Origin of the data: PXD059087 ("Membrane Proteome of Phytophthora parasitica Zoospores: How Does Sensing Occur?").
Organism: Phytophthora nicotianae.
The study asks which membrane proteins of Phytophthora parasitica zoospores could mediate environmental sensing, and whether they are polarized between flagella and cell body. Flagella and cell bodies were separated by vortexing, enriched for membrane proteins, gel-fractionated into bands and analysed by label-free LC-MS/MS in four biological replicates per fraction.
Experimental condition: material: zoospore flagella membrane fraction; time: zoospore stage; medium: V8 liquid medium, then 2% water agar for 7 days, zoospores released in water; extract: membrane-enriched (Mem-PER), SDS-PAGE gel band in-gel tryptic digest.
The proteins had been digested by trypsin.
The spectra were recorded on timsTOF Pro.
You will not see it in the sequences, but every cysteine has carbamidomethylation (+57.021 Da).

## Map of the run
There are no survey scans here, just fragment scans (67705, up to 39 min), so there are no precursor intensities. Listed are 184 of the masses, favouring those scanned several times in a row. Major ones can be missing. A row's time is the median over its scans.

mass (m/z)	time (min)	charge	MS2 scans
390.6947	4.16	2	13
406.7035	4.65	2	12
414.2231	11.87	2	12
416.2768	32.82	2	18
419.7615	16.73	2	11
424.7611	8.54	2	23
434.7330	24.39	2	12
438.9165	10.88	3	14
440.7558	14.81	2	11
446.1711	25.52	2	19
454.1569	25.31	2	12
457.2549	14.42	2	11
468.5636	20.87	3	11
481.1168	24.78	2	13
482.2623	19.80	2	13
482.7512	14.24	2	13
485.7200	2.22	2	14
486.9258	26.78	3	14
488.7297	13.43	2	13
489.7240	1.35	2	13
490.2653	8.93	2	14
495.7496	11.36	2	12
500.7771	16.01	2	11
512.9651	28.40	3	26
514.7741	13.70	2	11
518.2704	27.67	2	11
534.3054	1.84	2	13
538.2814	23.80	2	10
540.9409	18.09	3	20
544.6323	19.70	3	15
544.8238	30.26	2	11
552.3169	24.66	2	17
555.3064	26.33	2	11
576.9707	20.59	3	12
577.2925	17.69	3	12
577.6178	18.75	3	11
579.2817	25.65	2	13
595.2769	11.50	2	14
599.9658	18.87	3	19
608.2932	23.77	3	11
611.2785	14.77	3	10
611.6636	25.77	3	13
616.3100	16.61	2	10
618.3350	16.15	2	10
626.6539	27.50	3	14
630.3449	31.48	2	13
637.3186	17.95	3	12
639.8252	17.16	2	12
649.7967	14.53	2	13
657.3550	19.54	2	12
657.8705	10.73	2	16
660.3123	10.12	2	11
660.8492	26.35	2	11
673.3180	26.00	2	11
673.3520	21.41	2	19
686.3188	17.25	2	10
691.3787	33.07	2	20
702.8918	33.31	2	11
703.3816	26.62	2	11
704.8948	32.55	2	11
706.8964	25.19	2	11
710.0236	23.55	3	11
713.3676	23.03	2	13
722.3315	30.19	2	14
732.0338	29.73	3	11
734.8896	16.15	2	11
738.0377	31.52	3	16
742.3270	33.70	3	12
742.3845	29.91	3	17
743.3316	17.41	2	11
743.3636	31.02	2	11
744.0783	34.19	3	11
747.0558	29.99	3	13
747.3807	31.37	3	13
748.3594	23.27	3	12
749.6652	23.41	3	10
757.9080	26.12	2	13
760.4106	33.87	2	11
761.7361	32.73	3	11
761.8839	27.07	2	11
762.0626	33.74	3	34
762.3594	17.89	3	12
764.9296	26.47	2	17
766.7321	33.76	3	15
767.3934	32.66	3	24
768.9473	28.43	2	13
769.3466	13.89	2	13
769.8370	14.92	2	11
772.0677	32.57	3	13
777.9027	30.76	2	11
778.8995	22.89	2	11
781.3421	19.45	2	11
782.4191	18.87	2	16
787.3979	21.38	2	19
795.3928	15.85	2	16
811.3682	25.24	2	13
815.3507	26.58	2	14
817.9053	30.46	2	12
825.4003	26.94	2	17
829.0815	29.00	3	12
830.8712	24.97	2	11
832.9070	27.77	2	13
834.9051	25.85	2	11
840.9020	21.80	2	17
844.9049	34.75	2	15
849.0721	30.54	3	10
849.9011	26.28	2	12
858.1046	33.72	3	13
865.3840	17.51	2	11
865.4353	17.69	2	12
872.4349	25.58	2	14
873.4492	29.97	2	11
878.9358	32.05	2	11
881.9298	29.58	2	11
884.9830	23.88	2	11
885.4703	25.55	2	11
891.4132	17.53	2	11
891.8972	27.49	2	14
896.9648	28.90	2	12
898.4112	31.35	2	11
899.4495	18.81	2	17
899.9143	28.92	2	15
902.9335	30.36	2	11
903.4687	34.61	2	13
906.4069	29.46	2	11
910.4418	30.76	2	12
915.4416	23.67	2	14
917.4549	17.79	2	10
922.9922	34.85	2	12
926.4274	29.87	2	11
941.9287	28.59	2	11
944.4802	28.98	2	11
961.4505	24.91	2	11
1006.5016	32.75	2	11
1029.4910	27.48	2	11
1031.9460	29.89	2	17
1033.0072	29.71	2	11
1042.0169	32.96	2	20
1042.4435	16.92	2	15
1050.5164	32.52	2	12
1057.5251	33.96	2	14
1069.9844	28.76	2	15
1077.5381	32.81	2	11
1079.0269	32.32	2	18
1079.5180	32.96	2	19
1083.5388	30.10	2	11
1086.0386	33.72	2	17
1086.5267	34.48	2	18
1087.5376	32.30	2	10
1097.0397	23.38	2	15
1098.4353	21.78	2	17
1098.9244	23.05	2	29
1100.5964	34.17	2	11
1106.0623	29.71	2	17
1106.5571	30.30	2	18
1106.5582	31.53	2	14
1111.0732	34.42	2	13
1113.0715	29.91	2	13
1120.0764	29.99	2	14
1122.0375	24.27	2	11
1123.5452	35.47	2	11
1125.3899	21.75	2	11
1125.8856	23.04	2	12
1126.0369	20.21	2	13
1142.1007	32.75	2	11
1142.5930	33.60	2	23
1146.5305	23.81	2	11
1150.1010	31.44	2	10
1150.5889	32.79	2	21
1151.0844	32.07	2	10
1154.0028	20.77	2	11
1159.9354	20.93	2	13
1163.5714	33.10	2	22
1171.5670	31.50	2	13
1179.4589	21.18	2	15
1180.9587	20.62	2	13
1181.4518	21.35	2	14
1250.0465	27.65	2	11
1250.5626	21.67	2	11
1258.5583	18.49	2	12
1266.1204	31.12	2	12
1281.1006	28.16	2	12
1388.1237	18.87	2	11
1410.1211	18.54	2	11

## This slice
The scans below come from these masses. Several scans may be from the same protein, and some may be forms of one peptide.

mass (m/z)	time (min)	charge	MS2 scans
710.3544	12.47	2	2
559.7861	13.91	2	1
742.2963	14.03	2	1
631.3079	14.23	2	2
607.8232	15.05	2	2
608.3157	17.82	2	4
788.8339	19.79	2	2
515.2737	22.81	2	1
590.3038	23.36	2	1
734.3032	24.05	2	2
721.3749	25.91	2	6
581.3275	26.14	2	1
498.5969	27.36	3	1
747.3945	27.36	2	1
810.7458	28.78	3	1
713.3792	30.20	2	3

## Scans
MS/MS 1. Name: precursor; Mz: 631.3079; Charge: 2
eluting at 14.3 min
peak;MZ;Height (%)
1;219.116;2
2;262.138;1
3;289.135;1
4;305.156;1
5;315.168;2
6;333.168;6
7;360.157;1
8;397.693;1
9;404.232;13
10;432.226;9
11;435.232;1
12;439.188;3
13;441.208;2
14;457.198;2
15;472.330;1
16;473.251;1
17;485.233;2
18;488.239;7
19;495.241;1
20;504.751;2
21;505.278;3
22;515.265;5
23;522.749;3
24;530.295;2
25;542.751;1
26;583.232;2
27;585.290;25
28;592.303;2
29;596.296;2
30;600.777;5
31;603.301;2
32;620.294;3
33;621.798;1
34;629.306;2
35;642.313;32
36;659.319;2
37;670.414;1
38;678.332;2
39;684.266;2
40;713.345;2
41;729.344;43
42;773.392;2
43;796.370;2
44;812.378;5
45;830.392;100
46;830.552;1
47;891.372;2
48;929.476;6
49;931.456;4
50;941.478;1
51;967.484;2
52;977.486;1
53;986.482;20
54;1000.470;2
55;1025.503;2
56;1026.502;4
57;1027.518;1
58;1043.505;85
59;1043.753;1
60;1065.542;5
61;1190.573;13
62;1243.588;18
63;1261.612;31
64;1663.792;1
Shortlist:
1. AFGGVTSGPPEDK | 99%
Source protein: Acyl-CoA dehydrogenase (L915_01971, W2HIV8)
Interpreted peaks: {"830.392": "y8", "1043.505": "y11", "729.344": "y7", "642.313": "y6", "1261.612": "p", "585.290": "y5", "986.482": "y10", "404.232": "a5", "1190.573": "y12", "432.226": "b5", "488.239": "y4", "515.265": "b6-18", "812.378": "y8-18", "659.319": "b8-18", "315.168": "int(GGVT)", "1025.503": "y11-18", "219.116": "b2", "485.233": "y10-17(2+)", "1000.470": "b11", "262.138": "y2"}

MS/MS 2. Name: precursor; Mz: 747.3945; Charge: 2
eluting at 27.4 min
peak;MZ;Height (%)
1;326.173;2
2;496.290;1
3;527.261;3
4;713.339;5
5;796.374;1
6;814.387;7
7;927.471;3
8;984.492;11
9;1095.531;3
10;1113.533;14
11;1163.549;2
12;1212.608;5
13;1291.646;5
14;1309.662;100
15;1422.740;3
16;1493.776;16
Shortlist:
1. ALPVEGLTWGEGHK | 99%
Source protein: Translation elongation factor EF1B beta/delta subunit guanine nucleotide exchange domain-containing protein (AM588_10001790, W2NGR1)
Interpreted peaks: {"1309.662": "y12", "1493.776": "p", "1113.533": "y10", "984.492": "y9", "814.387": "y7", "713.339": "y6", "1212.608": "y11", "1291.646": "y12-18", "927.471": "y8", "527.261": "y5", "1095.531": "y10-18", "1422.740": "y13", "326.173": "int(PVE)", "796.374": "y7-18"}

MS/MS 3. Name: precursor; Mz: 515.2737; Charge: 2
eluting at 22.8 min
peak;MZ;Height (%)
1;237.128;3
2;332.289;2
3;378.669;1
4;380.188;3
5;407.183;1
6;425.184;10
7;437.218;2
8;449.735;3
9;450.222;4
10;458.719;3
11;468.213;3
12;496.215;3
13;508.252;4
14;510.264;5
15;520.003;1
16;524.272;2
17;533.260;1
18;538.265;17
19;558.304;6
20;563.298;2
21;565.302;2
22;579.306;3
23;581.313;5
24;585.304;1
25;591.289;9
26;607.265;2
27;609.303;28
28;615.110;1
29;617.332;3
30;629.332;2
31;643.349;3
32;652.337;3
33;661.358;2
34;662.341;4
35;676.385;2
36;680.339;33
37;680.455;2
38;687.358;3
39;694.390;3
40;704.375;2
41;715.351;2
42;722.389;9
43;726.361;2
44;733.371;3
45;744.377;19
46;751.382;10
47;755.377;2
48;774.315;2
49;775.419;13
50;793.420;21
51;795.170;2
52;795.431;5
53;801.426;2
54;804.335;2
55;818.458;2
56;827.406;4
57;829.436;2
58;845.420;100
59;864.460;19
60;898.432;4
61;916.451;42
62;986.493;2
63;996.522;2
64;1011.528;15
Shortlist:
1. LATGEHIAAF | 99%
Source protein: Acyl-CoA dehydrogenase (L915_01971, W2HIV8)
Interpreted peaks: {"845.420": "y8", "916.451": "y9", "609.303": "b6", "793.420": "b8", "744.377": "y7", "864.460": "b9", "775.419": "b8-18", "425.184": "int(TGEH)", "591.289": "b6-18", "722.389": "b7", "558.304": "y5", "827.406": "y8-18", "898.432": "y9-18", "694.390": "a7", "237.128": "y2", "449.735": "y9-18(2+)", "687.358": "y6", "726.361": "y7-18", "437.218": "int(GEHI)", "704.375": "b7-18"}

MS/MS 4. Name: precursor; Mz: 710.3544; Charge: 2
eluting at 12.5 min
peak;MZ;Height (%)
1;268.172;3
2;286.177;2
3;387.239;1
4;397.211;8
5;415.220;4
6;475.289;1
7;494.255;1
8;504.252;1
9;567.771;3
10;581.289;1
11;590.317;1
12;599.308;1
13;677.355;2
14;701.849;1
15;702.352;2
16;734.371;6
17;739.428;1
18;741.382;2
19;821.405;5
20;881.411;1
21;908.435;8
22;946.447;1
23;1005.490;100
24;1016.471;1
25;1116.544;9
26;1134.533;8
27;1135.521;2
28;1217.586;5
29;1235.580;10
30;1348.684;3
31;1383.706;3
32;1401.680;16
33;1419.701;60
Shortlist:
1. ALTEPSSGSDAGSIK | 99%
Source protein: Acyl-CoA dehydrogenase (L915_01971, W2HIV8)
Interpreted peaks: {"1005.490": "y11", "1419.701": "p", "1235.580": "y13", "397.211": "b4-18", "1134.533": "y12", "908.435": "y10", "734.371": "y8", "821.405": "y9", "415.220": "b4", "567.771": "y12(2+)", "286.177": "b3", "677.355": "y7", "599.308": "b6", "590.317": "y6", "581.289": "b6-18", "475.289": "y5", "701.849": "p-17(2+)"}

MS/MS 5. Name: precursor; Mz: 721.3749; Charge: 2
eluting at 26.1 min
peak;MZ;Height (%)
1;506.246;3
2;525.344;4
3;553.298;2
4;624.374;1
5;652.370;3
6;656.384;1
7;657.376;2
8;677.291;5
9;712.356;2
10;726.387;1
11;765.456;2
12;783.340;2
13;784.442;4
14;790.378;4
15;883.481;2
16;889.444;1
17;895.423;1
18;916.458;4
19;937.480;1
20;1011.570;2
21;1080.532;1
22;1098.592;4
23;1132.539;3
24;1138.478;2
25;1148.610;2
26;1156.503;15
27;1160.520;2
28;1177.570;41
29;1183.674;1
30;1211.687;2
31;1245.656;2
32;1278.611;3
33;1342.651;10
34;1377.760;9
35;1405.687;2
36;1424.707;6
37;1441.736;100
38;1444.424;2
Shortlist:
1. VPIENVLGGGPDM[+15.9949]K | 90%
Source protein: Acyl-CoA dehydrogenase (L915_01971, W2HIV8)
Interpreted peaks: {"1441.736": "p", "1342.651": "y13", "677.291": "y7", "790.378": "y8", "1132.539": "y11", "1278.611": "b13-17", "652.370": "b6", "712.356": "p-18(2+)", "553.298": "b5", "1148.610": "b12", "765.456": "b7", "624.374": "a6", "889.444": "y9"}
Probably co-isolated: TQISQVQMPPAIK (2+, m/z 720.90): y5 525.344, y6 656.384, y7 784.442, b8 916.458, y9 1011.570, y11 1211.687

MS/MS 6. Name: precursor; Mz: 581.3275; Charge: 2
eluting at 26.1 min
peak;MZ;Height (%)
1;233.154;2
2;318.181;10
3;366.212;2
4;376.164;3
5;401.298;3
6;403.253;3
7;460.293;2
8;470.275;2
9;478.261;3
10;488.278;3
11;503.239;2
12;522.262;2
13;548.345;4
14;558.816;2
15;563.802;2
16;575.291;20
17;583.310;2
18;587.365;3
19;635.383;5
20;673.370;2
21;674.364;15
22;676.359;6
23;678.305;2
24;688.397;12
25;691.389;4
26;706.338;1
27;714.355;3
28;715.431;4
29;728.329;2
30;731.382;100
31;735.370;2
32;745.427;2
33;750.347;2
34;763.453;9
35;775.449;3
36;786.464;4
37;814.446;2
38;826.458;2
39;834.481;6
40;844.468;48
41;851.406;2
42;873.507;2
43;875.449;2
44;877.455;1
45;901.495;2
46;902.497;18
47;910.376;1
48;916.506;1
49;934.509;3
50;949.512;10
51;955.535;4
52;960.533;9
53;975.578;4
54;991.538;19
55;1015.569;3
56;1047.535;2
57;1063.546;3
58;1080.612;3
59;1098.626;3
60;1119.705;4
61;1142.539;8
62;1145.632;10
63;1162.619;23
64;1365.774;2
Shortlist:
1. GLFLGVNNATR | 99%
Source protein: Acyl-CoA dehydrogenase (L915_01971, W2HIV8)
Interpreted peaks: {"731.382": "y7", "844.468": "y8", "575.291": "y5", "991.538": "y9", "674.364": "y6", "318.181": "b3", "714.355": "y7-17", "587.365": "b6", "488.278": "b5", "470.275": "b5-18", "460.293": "a5", "826.458": "y8-18"}

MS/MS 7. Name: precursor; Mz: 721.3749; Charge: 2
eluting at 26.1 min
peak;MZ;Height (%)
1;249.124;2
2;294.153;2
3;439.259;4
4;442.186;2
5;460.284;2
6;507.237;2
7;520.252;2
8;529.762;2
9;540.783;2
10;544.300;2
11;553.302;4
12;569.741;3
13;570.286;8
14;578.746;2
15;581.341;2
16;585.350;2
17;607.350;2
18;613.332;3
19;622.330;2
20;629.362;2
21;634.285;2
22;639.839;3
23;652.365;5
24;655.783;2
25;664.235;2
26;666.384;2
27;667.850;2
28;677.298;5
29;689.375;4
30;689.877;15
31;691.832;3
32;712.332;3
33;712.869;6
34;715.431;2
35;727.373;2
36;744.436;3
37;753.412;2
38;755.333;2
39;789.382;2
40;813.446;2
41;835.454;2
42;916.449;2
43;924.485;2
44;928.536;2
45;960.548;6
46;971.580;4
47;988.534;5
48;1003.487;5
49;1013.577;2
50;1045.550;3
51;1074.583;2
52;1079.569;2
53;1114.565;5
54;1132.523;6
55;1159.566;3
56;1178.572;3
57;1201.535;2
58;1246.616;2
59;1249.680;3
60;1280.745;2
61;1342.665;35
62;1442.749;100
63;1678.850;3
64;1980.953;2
The same precursor as scan 5 and at about the same time. Shared peaks include scan 5's b5, b6, y7, y11 and y13.
Shortlist:
1. VPIENVLGGGPDM[+15.9949]K | 99%
Source protein: Acyl-CoA dehydrogenase (L915_01971, W2HIV8)
Interpreted peaks: {"1342.665": "y13", "1132.523": "y11", "712.869": "p-17(2+)", "652.365": "b6", "1003.487": "y10", "677.298": "y7", "689.375": "p-64(2+)", "553.302": "b5", "439.259": "b4", "666.384": "int(PIENVL)", "294.153": "y2"}

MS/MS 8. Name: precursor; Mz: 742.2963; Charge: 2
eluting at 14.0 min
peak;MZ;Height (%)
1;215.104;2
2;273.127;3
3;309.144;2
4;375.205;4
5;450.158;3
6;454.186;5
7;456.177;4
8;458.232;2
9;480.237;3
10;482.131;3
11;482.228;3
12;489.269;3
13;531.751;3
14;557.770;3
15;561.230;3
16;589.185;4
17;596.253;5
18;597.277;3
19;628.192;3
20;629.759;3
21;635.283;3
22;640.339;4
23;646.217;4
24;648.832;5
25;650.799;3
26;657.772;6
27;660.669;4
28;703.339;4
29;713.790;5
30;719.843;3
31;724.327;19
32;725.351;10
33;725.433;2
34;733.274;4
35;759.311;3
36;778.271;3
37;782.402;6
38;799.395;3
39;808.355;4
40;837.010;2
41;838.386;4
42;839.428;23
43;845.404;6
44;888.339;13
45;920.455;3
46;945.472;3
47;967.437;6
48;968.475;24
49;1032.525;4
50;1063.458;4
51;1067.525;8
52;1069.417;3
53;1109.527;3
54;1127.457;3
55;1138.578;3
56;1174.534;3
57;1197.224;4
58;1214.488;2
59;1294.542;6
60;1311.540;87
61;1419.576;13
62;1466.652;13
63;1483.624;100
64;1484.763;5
Shortlist:
1. GDPSCEIEAAM[+15.9949]CK | 99%
Source protein: Acyl-CoA dehydrogenase (L915_01971, W2HIV8)
Interpreted peaks: {"1311.540": "y11", "888.339": "b8", "967.437": "y8", "1294.542": "y11-17", "596.253": "y5", "454.186": "y3", "713.790": "y12(2+)", "838.386": "y7", "1063.458": "y9-64", "646.217": "b6", "1127.457": "y9", "759.311": "b7", "1214.488": "y10"}

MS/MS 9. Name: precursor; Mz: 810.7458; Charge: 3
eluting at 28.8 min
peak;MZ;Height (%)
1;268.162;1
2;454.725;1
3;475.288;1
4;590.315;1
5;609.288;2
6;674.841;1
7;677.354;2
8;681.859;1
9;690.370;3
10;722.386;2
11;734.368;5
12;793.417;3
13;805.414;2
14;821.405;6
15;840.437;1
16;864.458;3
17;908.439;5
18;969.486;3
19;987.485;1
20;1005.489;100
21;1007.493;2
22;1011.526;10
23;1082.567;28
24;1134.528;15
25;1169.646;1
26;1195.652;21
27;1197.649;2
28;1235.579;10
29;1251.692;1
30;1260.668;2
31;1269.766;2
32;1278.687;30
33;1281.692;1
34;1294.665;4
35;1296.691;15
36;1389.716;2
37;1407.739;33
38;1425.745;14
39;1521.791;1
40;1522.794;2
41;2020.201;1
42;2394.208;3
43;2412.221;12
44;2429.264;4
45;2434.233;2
Against scan 4, this peptide measures about 1010.52 Da heavier. The peaks in common include scan 4's y6, y7, y8, y9, y10, y11, y12 and y13. Moved by the same mass: that scan's b3 to 1296.691 (b13 here), b4 to 1425.745 (b14 here).
Shortlist:
1. LATGEHIAAFALTEPSSGSDAGSIK | 99%
Source protein: Acyl-CoA dehydrogenase (L915_01971, W2HIV8)
Interpreted peaks: {"1005.489": "y11", "1407.739": "b14-18", "1278.687": "b13-18", "1082.567": "b11", "1195.652": "b12", "1296.691": "b13", "1134.528": "y12", "1425.745": "b14", "1235.579": "y13", "1011.526": "b10", "821.405": "y9", "734.368": "y8", "908.439": "y10", "864.458": "b9", "793.417": "b8", "805.414": "b16(2+)", "677.354": "y7", "722.386": "b7", "1522.794": "b15", "674.841": "y14(2+)", "987.485": "y11-18", "454.725": "y10(2+)", "590.315": "y6", "475.288": "y5", "268.162": "b3-18"}

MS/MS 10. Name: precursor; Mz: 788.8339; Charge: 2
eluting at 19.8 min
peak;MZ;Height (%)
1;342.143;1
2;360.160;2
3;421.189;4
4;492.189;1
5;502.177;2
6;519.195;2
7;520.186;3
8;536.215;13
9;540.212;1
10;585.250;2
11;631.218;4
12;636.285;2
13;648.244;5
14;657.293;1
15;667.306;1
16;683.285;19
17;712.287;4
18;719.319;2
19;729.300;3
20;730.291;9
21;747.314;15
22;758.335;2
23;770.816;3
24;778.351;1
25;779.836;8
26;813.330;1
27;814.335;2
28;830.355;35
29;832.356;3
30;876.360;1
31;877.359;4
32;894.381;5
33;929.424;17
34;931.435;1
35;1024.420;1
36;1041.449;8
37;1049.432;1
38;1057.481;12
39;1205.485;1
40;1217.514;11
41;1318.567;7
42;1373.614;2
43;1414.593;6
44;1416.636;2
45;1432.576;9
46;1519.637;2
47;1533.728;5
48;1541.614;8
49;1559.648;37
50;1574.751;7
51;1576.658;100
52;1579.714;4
Shortlist:
1. GSNTCQVFFDNCK | 99%
Source protein: Acyl-CoA dehydrogenase (L915_01971, W2HIV8)
Interpreted peaks: {"1576.658": "p", "830.355": "y6", "683.285": "y5", "929.424": "y7", "747.314": "b7", "536.215": "y4", "1057.481": "y8", "1217.514": "y9", "730.291": "b7-17", "779.836": "p-18(2+)", "1041.449": "b9", "1318.567": "y10", "1414.593": "y11-18", "894.381": "b8", "648.244": "b6", "421.189": "y3", "877.359": "b8-17", "631.218": "b6-17", "520.186": "b5", "729.300": "b7-18", "502.177": "b5-18", "519.195": "y4-17", "719.319": "a7", "1519.637": "y12", "1024.420": "b9-17", "342.143": "b4-18", "813.330": "y6-17", "492.189": "a5"}

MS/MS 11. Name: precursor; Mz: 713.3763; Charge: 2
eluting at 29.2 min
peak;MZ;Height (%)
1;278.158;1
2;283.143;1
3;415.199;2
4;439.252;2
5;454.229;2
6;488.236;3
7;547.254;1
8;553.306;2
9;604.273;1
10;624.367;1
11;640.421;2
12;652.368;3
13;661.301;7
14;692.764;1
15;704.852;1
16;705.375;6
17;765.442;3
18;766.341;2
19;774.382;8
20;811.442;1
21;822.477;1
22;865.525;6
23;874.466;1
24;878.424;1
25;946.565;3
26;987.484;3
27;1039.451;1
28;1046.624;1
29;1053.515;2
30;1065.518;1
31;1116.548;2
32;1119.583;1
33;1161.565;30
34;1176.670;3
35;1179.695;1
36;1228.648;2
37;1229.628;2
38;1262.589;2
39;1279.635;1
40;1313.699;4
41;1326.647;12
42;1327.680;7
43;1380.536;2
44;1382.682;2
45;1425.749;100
Against scan 5, the neutral mass is about 16.00 Da lighter. Recurring here: scan 5's b5, b6 and b7. Moved by the same mass: scan 5's y7 to 661.301, y8 to 774.382, y11 to 1116.548, y13 to 1326.647.
Shortlist:
1. VPIENVLGGGPDMK | 99%
Source protein: Acyl-CoA dehydrogenase (L915_01971, W2HIV8)
Interpreted peaks: {"1425.749": "p", "1326.647": "y13", "774.382": "y8", "661.301": "y7", "652.368": "b6", "765.442": "b7", "987.484": "y10", "1262.589": "b13-17", "1229.628": "y12", "439.252": "b4", "553.306": "b5", "1116.548": "y11", "454.229": "int(PIEN)", "704.852": "p-17(2+)", "547.254": "y5", "822.477": "b8", "604.273": "y6", "1279.635": "b13", "278.158": "y2"}

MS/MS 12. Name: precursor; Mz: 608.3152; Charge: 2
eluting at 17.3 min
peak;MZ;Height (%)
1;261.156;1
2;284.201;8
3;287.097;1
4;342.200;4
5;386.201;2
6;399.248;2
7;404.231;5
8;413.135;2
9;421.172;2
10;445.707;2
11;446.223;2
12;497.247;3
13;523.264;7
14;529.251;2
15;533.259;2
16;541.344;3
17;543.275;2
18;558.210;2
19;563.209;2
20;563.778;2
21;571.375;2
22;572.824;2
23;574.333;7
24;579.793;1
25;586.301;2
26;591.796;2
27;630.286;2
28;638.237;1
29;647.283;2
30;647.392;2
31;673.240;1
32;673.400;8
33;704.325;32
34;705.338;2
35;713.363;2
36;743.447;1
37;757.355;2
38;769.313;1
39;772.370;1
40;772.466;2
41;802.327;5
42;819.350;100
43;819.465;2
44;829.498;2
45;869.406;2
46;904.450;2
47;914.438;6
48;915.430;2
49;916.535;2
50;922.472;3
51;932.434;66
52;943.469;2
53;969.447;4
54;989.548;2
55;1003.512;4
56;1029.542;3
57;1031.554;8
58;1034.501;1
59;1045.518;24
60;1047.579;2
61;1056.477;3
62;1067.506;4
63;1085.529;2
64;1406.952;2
Shortlist:
1. GILLN[+0.9840]GNEEQK | 99%
Source protein: Acyl-CoA dehydrogenase (L915_01971, W2HIV8)
Interpreted peaks: {"819.350": "y7", "932.434": "y8", "704.325": "y6", "1045.518": "y9", "284.201": "b3", "523.264": "y9(2+)", "802.327": "y7-17", "386.201": "y3-18", "533.259": "y4", "287.097": "int(N[+0.9840]GN)"}

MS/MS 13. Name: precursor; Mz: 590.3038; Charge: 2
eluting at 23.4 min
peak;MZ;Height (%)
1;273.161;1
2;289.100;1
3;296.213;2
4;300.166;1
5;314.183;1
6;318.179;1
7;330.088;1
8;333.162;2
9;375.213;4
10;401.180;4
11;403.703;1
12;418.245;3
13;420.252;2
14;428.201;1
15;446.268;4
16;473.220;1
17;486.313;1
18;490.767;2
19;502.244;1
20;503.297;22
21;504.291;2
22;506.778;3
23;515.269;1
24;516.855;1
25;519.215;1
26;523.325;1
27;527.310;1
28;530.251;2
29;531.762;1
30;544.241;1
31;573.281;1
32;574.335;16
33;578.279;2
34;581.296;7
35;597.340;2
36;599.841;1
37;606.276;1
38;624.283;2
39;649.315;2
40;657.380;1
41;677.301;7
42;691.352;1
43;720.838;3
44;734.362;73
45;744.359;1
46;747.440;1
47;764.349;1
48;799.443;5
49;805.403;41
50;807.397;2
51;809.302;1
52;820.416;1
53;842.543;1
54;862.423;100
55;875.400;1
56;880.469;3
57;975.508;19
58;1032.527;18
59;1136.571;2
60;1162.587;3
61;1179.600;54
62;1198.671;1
Shortlist:
1. FGLGACAGASLR | 99%
Source protein: Acyl-CoA dehydrogenase (L915_01971, W2HIV8)
Interpreted peaks: {"862.423": "y9", "734.362": "y7", "1179.600": "p", "805.403": "y8", "503.297": "y5", "975.508": "y10", "1032.527": "y11", "574.335": "y6", "677.301": "b7", "581.296": "p-18(2+)", "446.268": "y4", "649.315": "a7", "578.279": "a6", "300.166": "b3-18", "318.179": "b3", "289.100": "int(GAC)", "606.276": "b6"}

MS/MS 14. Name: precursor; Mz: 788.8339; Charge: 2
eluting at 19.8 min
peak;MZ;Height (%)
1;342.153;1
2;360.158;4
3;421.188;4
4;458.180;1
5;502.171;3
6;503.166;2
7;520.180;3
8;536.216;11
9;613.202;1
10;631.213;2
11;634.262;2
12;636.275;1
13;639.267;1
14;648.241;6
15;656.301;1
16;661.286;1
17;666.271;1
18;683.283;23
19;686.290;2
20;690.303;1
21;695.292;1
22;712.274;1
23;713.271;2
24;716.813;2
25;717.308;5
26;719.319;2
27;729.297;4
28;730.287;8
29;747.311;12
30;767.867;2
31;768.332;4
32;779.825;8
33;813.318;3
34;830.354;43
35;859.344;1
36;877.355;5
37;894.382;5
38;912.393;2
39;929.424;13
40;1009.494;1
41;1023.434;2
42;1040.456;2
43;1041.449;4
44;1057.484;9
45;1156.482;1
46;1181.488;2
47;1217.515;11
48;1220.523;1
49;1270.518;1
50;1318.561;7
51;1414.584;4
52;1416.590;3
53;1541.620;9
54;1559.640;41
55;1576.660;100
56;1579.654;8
Same precursor as scan 10 and at about the same time. Recurring here: that scan's y3, y4, y5, y6, y7, y8, y9 and y10.
Shortlist:
1. GSNTCQVFFDNCK | 99%
Source protein: Acyl-CoA dehydrogenase (L915_01971, W2HIV8)
Interpreted peaks: {"1576.660": "p", "830.354": "y6", "683.283": "y5", "929.424": "y7", "747.311": "b7", "536.216": "y4", "1217.515": "y9", "1057.484": "y8", "779.825": "p-18(2+)", "730.287": "b7-17", "1318.561": "y10", "648.241": "b6", "894.382": "b8", "877.355": "b8-17", "1041.449": "b9", "1414.584": "y11-18", "729.297": "b7-18", "421.188": "y3", "360.158": "b4", "520.180": "b5", "502.171": "b5-18", "813.318": "y6-17", "716.813": "y11(2+)", "912.393": "y7-17", "631.213": "b6-17", "719.319": "a7", "1040.456": "y8-17", "1023.434": "b9-18", "1156.482": "b10", "1270.518": "b11"}

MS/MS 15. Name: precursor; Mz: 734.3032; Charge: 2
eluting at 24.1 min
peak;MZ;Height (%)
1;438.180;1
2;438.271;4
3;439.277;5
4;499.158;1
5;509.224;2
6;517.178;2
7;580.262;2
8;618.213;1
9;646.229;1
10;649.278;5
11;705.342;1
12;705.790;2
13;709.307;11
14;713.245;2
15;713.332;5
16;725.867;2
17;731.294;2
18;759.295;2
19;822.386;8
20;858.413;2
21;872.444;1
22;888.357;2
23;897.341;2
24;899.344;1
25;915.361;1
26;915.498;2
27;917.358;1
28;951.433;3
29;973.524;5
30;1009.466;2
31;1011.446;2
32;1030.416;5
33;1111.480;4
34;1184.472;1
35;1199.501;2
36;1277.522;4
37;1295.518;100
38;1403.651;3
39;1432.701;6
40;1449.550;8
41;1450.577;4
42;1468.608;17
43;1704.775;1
Compared with scan 8, the neutral mass is about 15.99 Da lighter. Recurring here: scan 8's b6, b7 and b8. Moved by the same mass, divided by the ion's charge: scan 8's y5 to 580.262, y7 to 822.386, y8 to 951.433, y9 to 1111.480, y12(2+) to 705.790.
Shortlist:
1. GDPSCEIEAAMCK | 99%
Source protein: Acyl-CoA dehydrogenase (L915_01971, W2HIV8)
Interpreted peaks: {"1295.518": "y11", "709.307": "y6", "822.386": "y7", "1030.416": "b10", "1111.480": "y9", "1277.522": "y11-18", "951.433": "y8", "509.224": "y4", "759.295": "b7", "580.262": "y5", "888.357": "b8", "705.790": "y12(2+)", "517.178": "b5", "646.229": "b6", "438.180": "y3", "499.158": "b5-18"}

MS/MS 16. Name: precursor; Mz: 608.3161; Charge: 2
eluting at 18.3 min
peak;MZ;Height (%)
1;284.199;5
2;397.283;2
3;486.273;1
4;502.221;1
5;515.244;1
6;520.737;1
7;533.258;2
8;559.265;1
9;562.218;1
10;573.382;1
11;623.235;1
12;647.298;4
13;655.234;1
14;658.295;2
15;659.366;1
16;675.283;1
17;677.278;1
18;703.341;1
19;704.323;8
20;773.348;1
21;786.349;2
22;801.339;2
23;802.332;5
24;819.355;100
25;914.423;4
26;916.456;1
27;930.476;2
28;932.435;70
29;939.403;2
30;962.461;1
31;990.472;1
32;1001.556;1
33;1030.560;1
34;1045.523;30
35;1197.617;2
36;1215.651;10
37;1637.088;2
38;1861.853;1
Same precursor as scan 12. The peaks in common include that scan's b3, y4, y6, y7, y8 and y9.
Shortlist:
1. GILLN[+0.9840]GNEEQK | 99%
Source protein: Acyl-CoA dehydrogenase (L915_01971, W2HIV8)
Interpreted peaks: {"819.355": "y7", "932.435": "y8", "1045.523": "y9", "704.323": "y6", "284.199": "b3", "802.332": "y7-17", "647.298": "y5", "914.423": "y8-18", "397.283": "b4", "801.339": "y7-18", "533.258": "y4", "515.244": "y4-18"}

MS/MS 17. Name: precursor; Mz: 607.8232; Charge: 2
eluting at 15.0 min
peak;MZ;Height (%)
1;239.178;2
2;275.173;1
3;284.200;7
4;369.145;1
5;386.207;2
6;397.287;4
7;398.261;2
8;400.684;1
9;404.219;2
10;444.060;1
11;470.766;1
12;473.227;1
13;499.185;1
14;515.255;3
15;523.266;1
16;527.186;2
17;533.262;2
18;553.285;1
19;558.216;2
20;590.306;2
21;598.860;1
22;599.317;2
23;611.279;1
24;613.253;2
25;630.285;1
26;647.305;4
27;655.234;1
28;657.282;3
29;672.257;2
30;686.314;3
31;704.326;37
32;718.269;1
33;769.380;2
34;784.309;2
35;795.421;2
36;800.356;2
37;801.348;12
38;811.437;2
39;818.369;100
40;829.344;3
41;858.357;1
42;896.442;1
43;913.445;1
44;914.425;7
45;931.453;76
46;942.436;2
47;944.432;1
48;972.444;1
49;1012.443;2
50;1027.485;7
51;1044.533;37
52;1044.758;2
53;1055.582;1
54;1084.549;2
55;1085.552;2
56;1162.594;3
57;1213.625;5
Against scan 12, the neutral mass is about 0.98 Da lighter. The peaks in common include that scan's b3, y4 and y6. Shifted by that mass: that scan's y7 to 818.369, y8 to 931.453, y9 to 1044.533.
Shortlist:
1. GILLNGNEEQK | 99%
Source protein: Acyl-CoA dehydrogenase (L915_01971, W2HIV8)
Interpreted peaks: {"818.369": "y7", "931.453": "y8", "1044.533": "y9", "704.326": "y6", "801.348": "y7-17", "284.200": "b3", "914.425": "y8-17", "647.305": "y5", "397.287": "b4", "515.255": "y4-18", "686.314": "y6-18", "533.262": "y4", "386.207": "y3-18", "599.317": "p-17(2+)", "811.437": "b8", "800.356": "y7-18", "404.219": "y3", "275.173": "y2", "400.684": "y7-18(2+)", "913.445": "y8-18", "630.285": "y5-17"}

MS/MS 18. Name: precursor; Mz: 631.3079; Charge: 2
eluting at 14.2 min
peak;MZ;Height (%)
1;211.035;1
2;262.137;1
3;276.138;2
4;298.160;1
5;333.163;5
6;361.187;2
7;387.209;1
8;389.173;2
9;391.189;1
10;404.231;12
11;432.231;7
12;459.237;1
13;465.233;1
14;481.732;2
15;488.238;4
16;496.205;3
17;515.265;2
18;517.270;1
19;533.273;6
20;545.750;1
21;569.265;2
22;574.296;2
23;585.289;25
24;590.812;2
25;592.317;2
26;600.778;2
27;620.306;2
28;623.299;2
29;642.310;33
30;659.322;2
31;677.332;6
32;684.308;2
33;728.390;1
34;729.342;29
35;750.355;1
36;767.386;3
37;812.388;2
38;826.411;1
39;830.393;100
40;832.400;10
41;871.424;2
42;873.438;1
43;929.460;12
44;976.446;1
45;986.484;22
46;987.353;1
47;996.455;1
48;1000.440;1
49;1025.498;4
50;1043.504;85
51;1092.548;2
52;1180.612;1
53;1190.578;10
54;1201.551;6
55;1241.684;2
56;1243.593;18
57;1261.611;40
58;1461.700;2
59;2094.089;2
The same precursor as scan 1 and at about the same time. Recurring here: that scan's y4, y5, y6, y7, y8, y10, y11 and y12.
Shortlist:
1. AFGGVTSGPPEDK | 99%
Source protein: Acyl-CoA dehydrogenase (L915_01971, W2HIV8)
Interpreted peaks: {"830.393": "y8", "1043.504": "y11", "1261.611": "p", "642.310": "y6", "729.342": "y7", "585.289": "y5", "986.484": "y10", "929.460": "y9", "404.231": "a5", "1190.578": "y12", "432.231": "b5", "677.332": "b8", "533.273": "b6", "488.238": "y4", "1025.498": "y11-18", "620.306": "b7", "361.187": "int(FGGV)", "812.388": "y8-18", "515.265": "b6-18", "659.322": "b8-18", "871.424": "b10", "276.138": "b3", "391.189": "y3", "262.137": "y2", "465.233": "y9(2+)"}

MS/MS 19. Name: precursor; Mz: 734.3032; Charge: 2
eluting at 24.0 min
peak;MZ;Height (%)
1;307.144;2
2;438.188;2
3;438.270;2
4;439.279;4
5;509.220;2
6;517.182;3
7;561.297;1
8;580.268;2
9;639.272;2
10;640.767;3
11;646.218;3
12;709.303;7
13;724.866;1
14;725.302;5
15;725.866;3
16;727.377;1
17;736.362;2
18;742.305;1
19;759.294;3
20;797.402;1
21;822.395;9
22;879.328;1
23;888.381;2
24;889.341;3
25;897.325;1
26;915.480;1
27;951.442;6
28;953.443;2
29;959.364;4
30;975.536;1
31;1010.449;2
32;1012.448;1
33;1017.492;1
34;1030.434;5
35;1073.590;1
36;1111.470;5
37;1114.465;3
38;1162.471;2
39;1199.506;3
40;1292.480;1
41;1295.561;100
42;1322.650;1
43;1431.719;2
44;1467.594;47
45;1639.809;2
Same precursor as scan 15 and at about the same time. Shared peaks include scan 15's b10, y3, y4, y5, y6, y7, y8 and y9.
Shortlist:
1. GDPSCEIEAAMCK | 99%
Source protein: Acyl-CoA dehydrogenase (L915_01971, W2HIV8)
Interpreted peaks: {"1295.561": "y11", "822.395": "y7", "709.303": "y6", "951.442": "y8", "1111.470": "y9", "1030.434": "b10", "725.302": "p-18(2+)", "959.364": "b9", "646.218": "b6", "517.182": "b5", "759.294": "b7", "639.272": "y11-18(2+)", "580.268": "y5", "509.220": "y4", "438.188": "y3", "307.144": "y2"}

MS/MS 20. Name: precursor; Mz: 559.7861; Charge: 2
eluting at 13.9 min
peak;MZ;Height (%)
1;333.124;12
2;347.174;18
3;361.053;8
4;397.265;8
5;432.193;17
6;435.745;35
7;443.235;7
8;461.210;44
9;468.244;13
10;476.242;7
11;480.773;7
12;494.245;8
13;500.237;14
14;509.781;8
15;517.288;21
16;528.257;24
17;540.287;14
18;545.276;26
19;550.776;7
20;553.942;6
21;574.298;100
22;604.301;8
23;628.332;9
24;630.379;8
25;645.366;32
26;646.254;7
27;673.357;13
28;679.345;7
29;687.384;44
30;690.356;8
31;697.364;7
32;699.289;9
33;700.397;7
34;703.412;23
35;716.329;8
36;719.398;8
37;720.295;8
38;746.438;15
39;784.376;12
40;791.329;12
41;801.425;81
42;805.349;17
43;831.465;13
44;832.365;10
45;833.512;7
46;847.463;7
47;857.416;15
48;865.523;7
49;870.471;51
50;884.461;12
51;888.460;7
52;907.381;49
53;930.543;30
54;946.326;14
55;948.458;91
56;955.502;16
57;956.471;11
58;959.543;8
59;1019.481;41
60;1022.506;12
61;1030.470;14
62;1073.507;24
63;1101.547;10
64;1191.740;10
Shortlist:
1. VAM[+15.9949]NILNN[+0.9840]GR | 85%
2. VAM[+15.9949]NILN[+0.9840]NGR | 5%
The peaks do not settle the modification site.
Source protein: Acyl-CoA dehydrogenase (L915_01971, W2HIV8)
Interpreted peaks for the leading candidate: {"574.298": "y5", "948.458": "y8", "801.425": "y7", "687.384": "y6", "461.210": "y4", "1019.481": "y9", "545.276": "b5", "528.257": "b5-17", "347.174": "y3", "432.193": "b4", "955.502": "y9-64", "333.124": "int(AM[+15.9949]N)", "884.461": "y8-64", "550.776": "p-18(2+)"}

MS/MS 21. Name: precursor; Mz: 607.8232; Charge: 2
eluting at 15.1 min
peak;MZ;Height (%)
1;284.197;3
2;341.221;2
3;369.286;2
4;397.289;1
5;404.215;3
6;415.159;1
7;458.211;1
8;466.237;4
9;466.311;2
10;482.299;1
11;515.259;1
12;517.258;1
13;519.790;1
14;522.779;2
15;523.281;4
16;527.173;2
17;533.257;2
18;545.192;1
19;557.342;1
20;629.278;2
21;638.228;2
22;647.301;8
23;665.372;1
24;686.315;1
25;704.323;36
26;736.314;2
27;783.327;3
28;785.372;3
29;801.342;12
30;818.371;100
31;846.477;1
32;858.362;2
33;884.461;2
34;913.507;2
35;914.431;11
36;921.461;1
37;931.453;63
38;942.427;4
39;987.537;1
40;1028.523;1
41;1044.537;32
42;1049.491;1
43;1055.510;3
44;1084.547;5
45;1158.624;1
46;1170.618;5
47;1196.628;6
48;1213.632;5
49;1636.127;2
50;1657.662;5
Same precursor as scan 17 and at about the same time. Shared peaks include that scan's b3, y3, y4, y5, y6, y7, y8 and y9.
Shortlist:
1. GILLNGNEEQK | 99%
Source protein: Acyl-CoA dehydrogenase (L915_01971, W2HIV8)
Interpreted peaks: {"818.371": "y7", "931.453": "y8", "704.323": "y6", "1044.537": "y9", "801.342": "y7-17", "914.431": "y8-17", "647.301": "y5", "284.197": "b3", "404.215": "y3", "533.257": "y4", "522.779": "y9(2+)", "341.221": "int(LLN)", "686.315": "y6-18", "665.372": "b7-17", "415.159": "int(NGNE)"}

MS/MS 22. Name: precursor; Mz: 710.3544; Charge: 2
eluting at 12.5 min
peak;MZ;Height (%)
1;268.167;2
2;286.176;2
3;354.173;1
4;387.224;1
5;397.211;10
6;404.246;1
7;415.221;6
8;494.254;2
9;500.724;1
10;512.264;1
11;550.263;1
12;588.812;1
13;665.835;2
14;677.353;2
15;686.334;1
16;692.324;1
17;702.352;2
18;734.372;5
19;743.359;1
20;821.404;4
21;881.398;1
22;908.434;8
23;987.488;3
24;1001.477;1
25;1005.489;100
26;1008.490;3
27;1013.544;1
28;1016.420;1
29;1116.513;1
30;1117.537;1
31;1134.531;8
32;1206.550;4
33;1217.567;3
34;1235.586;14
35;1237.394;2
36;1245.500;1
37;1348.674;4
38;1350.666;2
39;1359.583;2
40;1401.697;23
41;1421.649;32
Same precursor as scan 4 and at about the same time. Recurring here: that scan's b4, y7, y8, y9, y10, y11, y12 and y13.
Shortlist:
1. ALTEPSSGSDAGSIK | 99%
Source protein: Acyl-CoA dehydrogenase (L915_01971, W2HIV8)
Interpreted peaks: {"1005.489": "y11", "1235.586": "y13", "397.211": "b4-18", "908.434": "y10", "1134.531": "y12", "415.221": "b4", "734.372": "y8", "821.404": "y9", "1348.674": "y14", "987.488": "y11-18", "1217.567": "y13-18", "286.176": "b3", "677.353": "y7", "665.835": "y14-18(2+)", "268.167": "b3-18", "494.254": "b5-18", "1116.513": "y12-18", "387.224": "y4-17", "686.334": "b7", "512.264": "b5", "743.359": "b8", "404.246": "y4"}

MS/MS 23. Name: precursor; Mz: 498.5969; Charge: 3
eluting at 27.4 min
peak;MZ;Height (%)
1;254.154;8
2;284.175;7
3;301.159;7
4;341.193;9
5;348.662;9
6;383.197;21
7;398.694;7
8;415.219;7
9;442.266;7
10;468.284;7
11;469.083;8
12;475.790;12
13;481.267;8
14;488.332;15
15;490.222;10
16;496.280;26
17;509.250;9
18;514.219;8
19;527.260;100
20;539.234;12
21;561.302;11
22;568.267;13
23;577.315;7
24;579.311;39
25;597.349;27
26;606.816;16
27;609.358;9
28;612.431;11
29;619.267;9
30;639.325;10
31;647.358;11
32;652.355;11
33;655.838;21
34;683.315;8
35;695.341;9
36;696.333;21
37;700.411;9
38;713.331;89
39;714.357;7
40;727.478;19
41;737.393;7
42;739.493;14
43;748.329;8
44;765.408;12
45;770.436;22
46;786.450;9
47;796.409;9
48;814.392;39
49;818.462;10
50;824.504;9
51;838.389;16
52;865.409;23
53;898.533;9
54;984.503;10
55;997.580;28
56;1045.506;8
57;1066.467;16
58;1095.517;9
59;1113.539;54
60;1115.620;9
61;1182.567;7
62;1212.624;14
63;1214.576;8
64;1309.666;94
Same neutral mass as scan 2, in a different charge state and at about the same time. Recurring here: that scan's y5, y6, y7, y9, y10, y11 and y12.
Shortlist:
1. ALPVEGLTWGEGHK | 99%
Source protein: Translation elongation factor EF1B beta/delta subunit guanine nucleotide exchange domain-containing protein (AM588_10001790, W2NGR1)
Interpreted peaks: {"527.260": "y5", "1309.666": "y12", "713.331": "y6", "1113.539": "y10", "814.392": "y7", "496.280": "int(PVEGL)", "383.197": "int(PVEG)", "606.816": "y11(2+)", "1212.624": "y11", "984.503": "y9", "695.341": "y6-18", "509.250": "y5-18", "341.193": "y3", "1095.517": "y10-18", "348.662": "y6-17(2+)", "398.694": "y7-18(2+)", "284.175": "y2"}

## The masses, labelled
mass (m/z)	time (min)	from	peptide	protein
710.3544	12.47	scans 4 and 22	ALTEPSSGSDAGSIK	Acyl-CoA dehydrogenase (W2HIV8)
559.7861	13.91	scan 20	VAM[+15.9949]NILNN[+0.9840]GR (site uncertain)	Acyl-CoA dehydrogenase (W2HIV8)
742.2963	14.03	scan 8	GDPSCEIEAAM[+15.9949]CK	Acyl-CoA dehydrogenase (W2HIV8)
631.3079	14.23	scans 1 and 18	AFGGVTSGPPEDK	Acyl-CoA dehydrogenase (W2HIV8)
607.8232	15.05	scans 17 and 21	GILLNGNEEQK	Acyl-CoA dehydrogenase (W2HIV8)
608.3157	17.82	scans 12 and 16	GILLN[+0.9840]GNEEQK	Acyl-CoA dehydrogenase (W2HIV8)
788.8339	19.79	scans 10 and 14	GSNTCQVFFDNCK	Acyl-CoA dehydrogenase (W2HIV8)
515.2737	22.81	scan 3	LATGEHIAAF	Acyl-CoA dehydrogenase (W2HIV8)
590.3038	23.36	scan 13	FGLGACAGASLR	Acyl-CoA dehydrogenase (W2HIV8)
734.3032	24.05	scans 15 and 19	GDPSCEIEAAMCK	Acyl-CoA dehydrogenase (W2HIV8)
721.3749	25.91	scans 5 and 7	VPIENVLGGGPDM[+15.9949]K	Acyl-CoA dehydrogenase (W2HIV8)
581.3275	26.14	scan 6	GLFLGVNNATR	Acyl-CoA dehydrogenase (W2HIV8)
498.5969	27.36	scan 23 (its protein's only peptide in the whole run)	ALPVEGLTWGEGHK	Translation elongation factor EF1B beta/delta subunit guanine nucleotide exchange domain-containing protein (W2NGR1) (rests on one peptide)
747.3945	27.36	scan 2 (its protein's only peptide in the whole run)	ALPVEGLTWGEGHK	Translation elongation factor EF1B beta/delta subunit guanine nucleotide exchange domain-containing protein (W2NGR1) (rests on one peptide)
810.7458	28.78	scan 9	LATGEHIAAFALTEPSSGSDAGSIK	Acyl-CoA dehydrogenase (W2HIV8)
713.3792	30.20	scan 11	VPIENVLGGGPDMK	Acyl-CoA dehydrogenase (W2HIV8)

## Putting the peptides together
- Scans 1, 3, 4, 5, 6, 7, 8, 9, 10, 11, 12, 13, 14, 15, 16, 17, 18, 19, 20, 21 and 22: 11 peptides of Acyl-CoA dehydrogenase (L915_01971, W2HIV8). These scans cover residues 35-45, 143-153, 160-184, 236-248, 253-279, 292-313 and 367-379 of its 610 residues.